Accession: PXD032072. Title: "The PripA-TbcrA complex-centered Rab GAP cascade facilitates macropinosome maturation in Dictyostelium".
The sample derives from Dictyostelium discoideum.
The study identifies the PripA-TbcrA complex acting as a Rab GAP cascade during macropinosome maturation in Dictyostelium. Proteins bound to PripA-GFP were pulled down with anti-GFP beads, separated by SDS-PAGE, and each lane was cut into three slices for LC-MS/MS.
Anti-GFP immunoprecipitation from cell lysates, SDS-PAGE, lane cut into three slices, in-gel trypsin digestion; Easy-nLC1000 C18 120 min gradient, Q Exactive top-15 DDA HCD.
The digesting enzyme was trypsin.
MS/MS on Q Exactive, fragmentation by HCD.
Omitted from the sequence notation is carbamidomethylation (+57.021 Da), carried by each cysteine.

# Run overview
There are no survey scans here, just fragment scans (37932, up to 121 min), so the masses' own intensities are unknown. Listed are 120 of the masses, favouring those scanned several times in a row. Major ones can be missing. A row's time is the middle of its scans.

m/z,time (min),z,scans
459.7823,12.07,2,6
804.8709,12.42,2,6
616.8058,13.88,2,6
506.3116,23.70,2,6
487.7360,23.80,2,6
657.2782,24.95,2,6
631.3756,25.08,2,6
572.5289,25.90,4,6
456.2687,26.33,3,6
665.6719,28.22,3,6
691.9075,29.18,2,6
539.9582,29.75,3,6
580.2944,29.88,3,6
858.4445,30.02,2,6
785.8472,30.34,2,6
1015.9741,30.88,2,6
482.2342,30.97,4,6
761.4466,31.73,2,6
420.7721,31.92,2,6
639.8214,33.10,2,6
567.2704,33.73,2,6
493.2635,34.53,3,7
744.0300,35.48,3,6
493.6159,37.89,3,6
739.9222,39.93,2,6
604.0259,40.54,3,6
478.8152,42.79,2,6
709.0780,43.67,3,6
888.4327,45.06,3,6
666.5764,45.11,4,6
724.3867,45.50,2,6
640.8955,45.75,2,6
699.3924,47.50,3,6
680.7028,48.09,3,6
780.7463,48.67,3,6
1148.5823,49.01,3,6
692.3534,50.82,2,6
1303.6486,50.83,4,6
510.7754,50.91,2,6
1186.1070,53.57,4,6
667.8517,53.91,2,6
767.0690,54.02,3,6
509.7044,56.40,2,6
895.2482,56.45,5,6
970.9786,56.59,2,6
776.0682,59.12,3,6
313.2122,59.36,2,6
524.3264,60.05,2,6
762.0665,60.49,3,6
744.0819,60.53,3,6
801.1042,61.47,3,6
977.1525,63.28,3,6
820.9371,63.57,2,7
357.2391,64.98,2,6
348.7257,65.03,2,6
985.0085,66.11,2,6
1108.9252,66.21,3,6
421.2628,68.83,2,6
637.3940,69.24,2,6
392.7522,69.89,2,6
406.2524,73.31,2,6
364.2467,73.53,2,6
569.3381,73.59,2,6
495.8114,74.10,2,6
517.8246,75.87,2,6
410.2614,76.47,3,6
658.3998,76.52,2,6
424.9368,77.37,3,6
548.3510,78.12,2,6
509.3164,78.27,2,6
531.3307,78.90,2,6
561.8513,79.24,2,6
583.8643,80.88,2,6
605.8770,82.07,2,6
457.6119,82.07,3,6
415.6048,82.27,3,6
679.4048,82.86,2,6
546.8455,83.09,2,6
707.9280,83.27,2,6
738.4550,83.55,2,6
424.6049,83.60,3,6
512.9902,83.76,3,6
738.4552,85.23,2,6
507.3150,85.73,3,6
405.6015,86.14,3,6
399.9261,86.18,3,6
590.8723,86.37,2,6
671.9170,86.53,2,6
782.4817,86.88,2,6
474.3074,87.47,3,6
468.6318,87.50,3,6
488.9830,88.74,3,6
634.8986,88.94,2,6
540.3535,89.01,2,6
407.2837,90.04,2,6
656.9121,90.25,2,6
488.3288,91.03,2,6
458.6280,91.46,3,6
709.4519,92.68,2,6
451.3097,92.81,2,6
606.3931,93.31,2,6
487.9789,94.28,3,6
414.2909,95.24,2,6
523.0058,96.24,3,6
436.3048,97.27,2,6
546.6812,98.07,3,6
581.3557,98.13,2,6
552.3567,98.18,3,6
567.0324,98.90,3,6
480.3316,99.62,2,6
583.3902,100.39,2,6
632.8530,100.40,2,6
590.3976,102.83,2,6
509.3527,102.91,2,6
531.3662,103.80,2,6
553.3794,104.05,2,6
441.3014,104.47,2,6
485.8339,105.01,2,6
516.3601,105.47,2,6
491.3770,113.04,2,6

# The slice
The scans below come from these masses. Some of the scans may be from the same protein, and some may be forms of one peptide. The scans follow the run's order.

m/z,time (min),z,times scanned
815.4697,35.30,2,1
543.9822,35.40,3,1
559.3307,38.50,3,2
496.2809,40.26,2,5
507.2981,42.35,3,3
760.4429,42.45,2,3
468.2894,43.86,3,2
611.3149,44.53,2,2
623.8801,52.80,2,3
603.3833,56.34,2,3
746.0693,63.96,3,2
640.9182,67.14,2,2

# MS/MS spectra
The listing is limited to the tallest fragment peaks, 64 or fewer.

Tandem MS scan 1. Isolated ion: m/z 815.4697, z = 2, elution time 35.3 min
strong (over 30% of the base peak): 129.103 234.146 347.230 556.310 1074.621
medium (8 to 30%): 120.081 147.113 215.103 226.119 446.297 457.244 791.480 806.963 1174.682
Annotated peaks:
ion	m/z
y1	147.113
y2	234.146
y3	347.230
y4	446.297
y11	1074.621
b2	215.103
b4	457.244
b5	556.310
y1-18	129.103
First choice: VDNKVGNLGSTVVISK (prob. 90%)
Source protein: Large ribosomal subunit protein eL22A (rpl22, Q54JE3)

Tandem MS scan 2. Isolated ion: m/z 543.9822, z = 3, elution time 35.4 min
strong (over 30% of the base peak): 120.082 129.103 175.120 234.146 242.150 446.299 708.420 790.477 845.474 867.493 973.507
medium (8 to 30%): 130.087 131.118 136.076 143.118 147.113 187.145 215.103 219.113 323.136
The same neutral mass as scan 1, at another charge and at about the same time. Recurring here: that scan's b2, y1, y2 and y4.
Annotated peaks:
ion	m/z
y1	147.113
y2	234.146
y4	446.299
y8	790.477
y14(2+)	708.420
b2	215.103
y1-18	129.103
y1-17	130.087
First choice: VDNKVGNLGSTVVISK (prob. 90%)
Source protein: Large ribosomal subunit protein eL22A (rpl22, Q54JE3)

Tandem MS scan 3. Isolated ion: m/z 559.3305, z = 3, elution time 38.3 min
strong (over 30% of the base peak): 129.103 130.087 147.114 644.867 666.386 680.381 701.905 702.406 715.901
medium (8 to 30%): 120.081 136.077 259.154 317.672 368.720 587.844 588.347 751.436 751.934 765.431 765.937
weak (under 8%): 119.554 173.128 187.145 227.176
Annotated peaks:
ion	m/z
y1	147.114
b5(2+)	368.720
b9(2+)	587.844
b10(2+)	644.867
b11(2+)	680.381
b12(2+)	715.901
b13(2+)	765.431
y1-18	129.103
y1-17	130.087
y13-18(2+)	751.436
y13-17(2+)	751.934
immonium F	120.081
immonium Y	136.077
b9(2+)+i	588.347
First choice: RFYIRPIVENAAVK (prob. 90%)
Source protein: Small ribosomal subunit protein eS26 (rps26, Q54TL8)

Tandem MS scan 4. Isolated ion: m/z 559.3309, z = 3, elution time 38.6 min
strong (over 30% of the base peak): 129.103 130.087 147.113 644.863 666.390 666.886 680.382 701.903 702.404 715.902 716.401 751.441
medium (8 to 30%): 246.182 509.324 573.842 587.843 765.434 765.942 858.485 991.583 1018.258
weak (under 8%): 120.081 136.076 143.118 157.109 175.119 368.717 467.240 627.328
Same precursor as scan 3 and at about the same time. Recurring here: scan 3's b5(2+), b9(2+), b10(2+), b11(2+), b12(2+), b13(2+) and y1.
Annotated peaks:
ion	m/z
y1	147.113
y2	246.182
b3	467.240
b5(2+)	368.717
b9(2+)	587.843
b10(2+)	644.863
b11(2+)	680.382
b12(2+)	715.902
b13(2+)	765.434
y1-18	129.103
y1-17	130.087
immonium F	120.081
immonium Y	136.076
b12(2+)+i	716.401
b13(2+)+i	765.942
First choice: RFYIRPIVENAAVK (prob. 99%)
Source protein: Small ribosomal subunit protein eS26 (rps26, Q54TL8)

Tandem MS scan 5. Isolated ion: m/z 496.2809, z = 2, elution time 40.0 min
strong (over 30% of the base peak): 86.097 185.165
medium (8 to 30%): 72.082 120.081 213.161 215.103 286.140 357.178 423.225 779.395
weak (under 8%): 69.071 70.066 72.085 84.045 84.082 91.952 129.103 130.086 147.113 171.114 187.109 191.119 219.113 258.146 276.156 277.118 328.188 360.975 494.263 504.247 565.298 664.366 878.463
Annotated peaks:
ion	m/z
y1	147.113
y2	276.156
y3	423.225
y4	494.263
y5	565.298
y6	664.366
y7	779.395
y8	878.463
b2	213.161
b3	328.188
y1-18	129.103
y1-17	130.086
y2-18	258.146
a2	185.165
internal VA	171.114
internal VD-28	187.109
internal AF-28	191.119
internal VD	215.103
internal AF	219.113
internal FE	277.118
internal DVA	286.140
internal DVAA	357.178
immonium V	72.082
immonium E-18	84.045
immonium K-17	84.082
immonium L/I	86.097
immonium F	120.081
First choice: IVDVAAFEK (prob. 99%)
Source protein: Large ribosomal subunit protein eL22A (rpl22, Q54JE3) (or a close relative)

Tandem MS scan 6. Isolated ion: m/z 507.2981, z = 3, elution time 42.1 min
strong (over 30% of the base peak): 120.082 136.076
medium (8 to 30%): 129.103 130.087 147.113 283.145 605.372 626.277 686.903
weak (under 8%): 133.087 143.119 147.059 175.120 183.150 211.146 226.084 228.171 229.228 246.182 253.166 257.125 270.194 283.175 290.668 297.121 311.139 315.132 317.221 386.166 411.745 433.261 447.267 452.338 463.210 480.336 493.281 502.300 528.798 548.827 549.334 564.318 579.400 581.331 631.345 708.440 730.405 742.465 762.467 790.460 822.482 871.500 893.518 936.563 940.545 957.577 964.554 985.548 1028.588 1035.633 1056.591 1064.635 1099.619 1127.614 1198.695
Relative to scan 4, the neutral mass is about 156.10 Da lighter. Recurring here: scan 4's y1 and y2. Shifted by that mass, divided by the ion's charge: that scan's b3 to 311.139 (b2 here), b5(2+) to 290.668 (b4(2+) here).
Annotated peaks:
ion	m/z
y1	147.113
y2	246.182
y3	317.221
y5	502.300
y6	631.345
y7	730.405
y9	940.545
y10(2+)	548.827
y11(2+)	605.372
y12(2+)	686.903
b2	311.139
b4(2+)	290.668
b6	790.460
y1-18	129.103
y1-17	130.087
y2-18	228.171
a2	283.145
a6	762.467
internal PI-28	183.150
internal PI	211.146
internal NAA	257.125
internal IR	270.194
internal ENA-18	297.121
internal ENA	315.132
internal ENAA	386.166
internal YIR	433.261
immonium F	120.082
immonium Y	136.076
y10(2+)+i	549.334
First choice: FYIRPIVENAAVK (prob. 99%)
Source protein: Small ribosomal subunit protein eS26 (rps26, Q54TL8)

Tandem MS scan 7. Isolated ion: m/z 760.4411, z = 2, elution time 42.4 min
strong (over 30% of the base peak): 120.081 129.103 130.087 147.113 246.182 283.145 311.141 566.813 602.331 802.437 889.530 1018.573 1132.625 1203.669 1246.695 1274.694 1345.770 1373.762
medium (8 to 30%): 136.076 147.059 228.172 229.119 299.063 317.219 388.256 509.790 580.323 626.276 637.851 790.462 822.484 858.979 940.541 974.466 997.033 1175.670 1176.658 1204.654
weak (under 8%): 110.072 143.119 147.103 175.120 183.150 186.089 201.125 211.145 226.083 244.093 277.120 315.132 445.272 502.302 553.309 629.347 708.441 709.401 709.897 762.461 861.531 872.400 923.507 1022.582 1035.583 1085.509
Same neutral mass as scan 6, at another charge and at about the same time. The peaks in common include scan 6's b2, b6, y1, y2, y3, y5 and y9.
Annotated peaks:
ion	m/z
y1	147.113
y2	246.182
y3	317.219
y4	388.256
y5	502.302
y9	940.541
b2	311.141
b4	580.323
b6	790.462
b7	889.530
b7(2+)	445.272
b8	1018.573
b8(2+)	509.790
b9	1132.625
b9(2+)	566.813
b10	1203.669
b10(2+)	602.331
b11	1274.694
b11(2+)	637.851
b12	1373.762
y1-18	129.103
y1-17	130.087
y2-18	228.172
b11-17(2+)	629.347
a2	283.145
a11	1246.695
a12	1345.770
internal PI-28	183.150
internal NA	186.089
internal VE-28	201.125
internal PI	211.145
internal EN-18	226.083
internal VE	229.119
internal EN	244.093
internal ENA	315.132
immonium F	120.081
immonium Y	136.076
First choice: FYIRPIVENAAVK (prob. 99%)
Source protein: Small ribosomal subunit protein eS26 (rps26, Q54TL8)

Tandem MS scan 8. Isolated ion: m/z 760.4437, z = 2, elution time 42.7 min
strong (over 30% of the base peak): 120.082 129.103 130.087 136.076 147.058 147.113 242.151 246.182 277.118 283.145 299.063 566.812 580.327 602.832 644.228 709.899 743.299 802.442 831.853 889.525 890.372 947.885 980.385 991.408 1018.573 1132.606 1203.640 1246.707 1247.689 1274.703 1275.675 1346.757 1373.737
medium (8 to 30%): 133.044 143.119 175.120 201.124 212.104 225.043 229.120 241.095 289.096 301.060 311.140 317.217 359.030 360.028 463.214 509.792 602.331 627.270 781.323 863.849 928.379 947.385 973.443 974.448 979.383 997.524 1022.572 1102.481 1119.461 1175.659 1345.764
Same neutral mass as scan 6, in a different charge state. Recurring here: scan 6's b2, y1, y2 and y3.
Annotated peaks:
ion	m/z
y1	147.113
y2	246.182
y3	317.217
b2	311.140
b4	580.327
b7	889.525
b8	1018.573
b8(2+)	509.792
b9	1132.606
b9(2+)	566.812
b10	1203.640
b10(2+)	602.331
b11	1274.703
b12	1373.737
y1-18	129.103
y1-17	130.087
a2	283.145
a10	1175.659
a12	1345.764
internal AAV	242.151
immonium F	120.082
immonium Y	136.076
First choice: FYIRPIVENAAVK (prob. 99%)
Source protein: Small ribosomal subunit protein eS26 (rps26, Q54TL8)

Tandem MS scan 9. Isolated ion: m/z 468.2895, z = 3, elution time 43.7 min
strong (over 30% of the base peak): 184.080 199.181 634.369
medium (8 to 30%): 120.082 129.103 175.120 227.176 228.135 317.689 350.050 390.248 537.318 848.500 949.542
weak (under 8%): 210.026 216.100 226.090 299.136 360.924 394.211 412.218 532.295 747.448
Annotated peaks:
ion	m/z
y1	175.120
y3	390.248
y4	537.318
y5	634.369
y5(2+)	317.689
y6	747.448
y7	848.500
y8	949.542
y9(2+)	532.295
b2	227.176
a2	199.181
internal NT	216.100
internal IN	228.135
immonium F	120.082
First choice: IIINTTIPFSKR (prob. 99%)
Source protein: Large ribosomal subunit protein eL22A (rpl22, Q54JE3) (or a close relative)

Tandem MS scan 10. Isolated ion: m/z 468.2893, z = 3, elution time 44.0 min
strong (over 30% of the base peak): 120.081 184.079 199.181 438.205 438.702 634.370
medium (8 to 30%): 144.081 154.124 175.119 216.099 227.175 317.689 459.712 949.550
Same precursor as scan 9 and at about the same time. The peaks in common include scan 9's b2, y1, y5, y5(2+) and y8.
Annotated peaks:
ion	m/z
y1	175.119
y5	634.370
y5(2+)	317.689
y8	949.550
b2	227.175
a2	199.181
internal NT	216.099
immonium F	120.081
First choice: IIINTTIPFSKR (prob. 90%)
Source protein: Large ribosomal subunit protein eL22A (rpl22, Q54JE3) (or a close relative)

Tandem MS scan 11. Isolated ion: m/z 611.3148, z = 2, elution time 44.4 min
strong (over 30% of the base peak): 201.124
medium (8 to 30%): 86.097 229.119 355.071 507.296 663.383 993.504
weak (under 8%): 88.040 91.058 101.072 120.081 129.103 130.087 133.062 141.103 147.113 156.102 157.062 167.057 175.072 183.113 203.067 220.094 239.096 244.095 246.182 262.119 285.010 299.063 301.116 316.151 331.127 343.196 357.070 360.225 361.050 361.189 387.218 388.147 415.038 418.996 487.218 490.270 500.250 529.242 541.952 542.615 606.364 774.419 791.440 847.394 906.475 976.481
Annotated peaks:
ion	m/z
y1	147.113
y2	246.182
y3	360.225
y4	507.296
y5	606.364
y6	663.383
y7	791.440
y8	906.475
y9	993.504
b2	229.119
b3	316.151
y1-18	129.103
y1-17	130.087
y3-17	343.196
y4-17	490.270
y7-17	774.419
y9-17	976.481
a1	88.040
a2	201.124
internal SD-28	175.072
internal SD	203.067
internal DQ	244.095
internal FN	262.119
internal DQG	301.116
internal SDQ	331.127
internal VFN	361.189
internal SDQG	388.147
immonium L/I	86.097
immonium Q	101.072
immonium F	120.081
First choice: DISDQGVFNVK (prob. 99%)
Source protein: Small ribosomal subunit protein eS26 (rps26, Q54TL8)

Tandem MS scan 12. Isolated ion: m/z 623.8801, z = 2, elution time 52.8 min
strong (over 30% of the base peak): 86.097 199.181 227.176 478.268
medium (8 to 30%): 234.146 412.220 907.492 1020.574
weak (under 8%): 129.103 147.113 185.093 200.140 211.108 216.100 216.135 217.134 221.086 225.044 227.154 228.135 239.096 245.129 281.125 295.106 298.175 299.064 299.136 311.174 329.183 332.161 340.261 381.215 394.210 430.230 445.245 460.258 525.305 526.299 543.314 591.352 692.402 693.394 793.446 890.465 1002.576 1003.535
Relative to scan 10, the neutral mass is about 156.10 Da lighter. Recurring here: that scan's b2. Moved by the same mass: that scan's y5 to 478.268 (y4 here), y8 to 793.446 (y7 here).
Annotated peaks:
ion	m/z
y1	147.113
y2	234.146
y3	381.215
y4	478.268
y5	591.352
y6	692.402
y7	793.446
y8	907.492
y9	1020.574
b2	227.176
b3	340.261
y1-18	129.103
y2-18	216.135
y4-18	460.258
y8-17	890.465
y8-18(2+)	445.245
a2	199.181
internal IN-28	200.140
internal NT	216.100
internal PF-28	217.134
internal IN	228.135
internal PF	245.129
internal INT-18	311.174
internal INT	329.183
internal PFS	332.161
internal INTT	430.230
immonium L/I	86.097
First choice: IIINTTIPFSK (prob. 99%)
Source protein: Large ribosomal subunit protein eL22A (rpl22, Q54JE3) (or a close relative)

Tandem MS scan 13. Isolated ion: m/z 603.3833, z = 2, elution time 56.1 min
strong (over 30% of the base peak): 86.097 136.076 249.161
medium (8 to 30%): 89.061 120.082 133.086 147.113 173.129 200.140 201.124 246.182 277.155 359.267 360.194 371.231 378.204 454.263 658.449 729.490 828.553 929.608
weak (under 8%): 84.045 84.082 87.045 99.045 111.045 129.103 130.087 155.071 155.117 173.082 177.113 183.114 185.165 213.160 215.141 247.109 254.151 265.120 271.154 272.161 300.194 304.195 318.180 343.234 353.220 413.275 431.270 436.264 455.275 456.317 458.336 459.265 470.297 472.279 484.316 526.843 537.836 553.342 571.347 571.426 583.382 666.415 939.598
Annotated peaks:
ion	m/z
y1	147.113
y2	246.182
y3	359.267
y4	458.336
y6	658.449
y7	729.490
y8	828.553
y9	929.608
b2	277.155
b3	378.204
y1-18	129.103
y1-17	130.087
y10-18(2+)	537.836
b3-18	360.194
b4-18	459.265
a2	249.161
internal TV-28	173.129
internal TV-18	183.114
internal LV-28	185.165
internal TV	201.124
internal LV	213.160
internal YT-18	247.109
internal TVA-18	254.151
internal YT	265.120
internal TVA	272.161
internal SLV	300.194
internal VASL	371.231
internal SLVI	413.275
immonium K-17	84.082
immonium L/I	86.097
immonium Y	136.076
First choice: LYTVASLVIVK (prob. 99%)
Source protein: Large ribosomal subunit protein eL31 (rpl31, Q54XB5)

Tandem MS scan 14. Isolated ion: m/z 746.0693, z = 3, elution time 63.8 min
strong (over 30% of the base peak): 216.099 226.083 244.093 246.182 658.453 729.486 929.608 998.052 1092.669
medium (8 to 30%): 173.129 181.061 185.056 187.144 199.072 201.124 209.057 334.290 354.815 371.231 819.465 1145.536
Compared with scan 13, the neutral mass is about 1030.43 Da heavier. Recurring here: that scan's y2, y6, y7 and y9.
Annotated peaks:
ion	m/z
y2	246.182
y6	658.453
y7	729.486
y9	929.608
y10	1092.669
b2	244.093
b2-18	226.083
a2	216.099
internal TV-28	173.129
internal TV	201.124
internal EKL	371.231
First choice: NEDENATEKLYTVASLVIVK (prob. 90%)
Source protein: Large ribosomal subunit protein eL31 (rpl31, Q54XB5)

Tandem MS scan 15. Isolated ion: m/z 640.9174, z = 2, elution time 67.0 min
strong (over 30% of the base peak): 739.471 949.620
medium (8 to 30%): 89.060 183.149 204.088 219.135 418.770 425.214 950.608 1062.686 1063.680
Annotated peaks:
ion	m/z
y2	219.135
b7	739.471
b8(2+)	418.770
b9	949.620
b10	1062.686
b10+i	1063.680
First choice: KPISISIPLIIS (prob. 90%)
Source protein: Abnormal spindle-like microcephaly-associated protein ASH domain-containing protein (DDB_G0276679, Q551B0)

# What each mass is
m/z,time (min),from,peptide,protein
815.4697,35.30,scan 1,VDNKVGNLGSTVVISK,rpl22
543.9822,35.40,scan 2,VDNKVGNLGSTVVISK,rpl22
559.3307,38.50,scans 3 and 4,RFYIRPIVENAAVK,rps26
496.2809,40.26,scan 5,IVDVAAFEK,rpl22 (or a close relative)
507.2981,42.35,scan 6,FYIRPIVENAAVK,rps26
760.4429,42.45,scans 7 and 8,FYIRPIVENAAVK,rps26
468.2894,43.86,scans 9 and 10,IIINTTIPFSKR,rpl22 (or a close relative)
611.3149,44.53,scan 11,DISDQGVFNVK,rps26
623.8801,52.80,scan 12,IIINTTIPFSK,rpl22 (or a close relative)
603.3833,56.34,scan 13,LYTVASLVIVK,rpl31
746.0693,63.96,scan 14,NEDENATEKLYTVASLVIVK,rpl31
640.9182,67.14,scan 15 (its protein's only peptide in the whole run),KPISISIPLIIS,Abnormal spindle-like microcephaly-associated protein ASH domain-containing protein (Q551B0) (rests on one peptide)

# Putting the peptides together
- Scans 1, 2, 5, 9, 10 and 12: 4 peptides of Large ribosomal subunit protein eL22A (rpl22, Q54JE3). These scans cover residues 26-34, 42-57 and 62-73 of its 116 residues. 3 of the peptides could also come from a close relative.
- Scans 3, 4, 6, 7, 8 and 11: 3 peptides of Small ribosomal subunit protein eS26 (rps26, Q54TL8). These scans cover residues 38-62 of its 112 residues.
- Scans 13 and 14: 2 peptides of Large ribosomal subunit protein eL31 (rpl31, Q54XB5). These scans cover residues 79-98 of its 111 residues.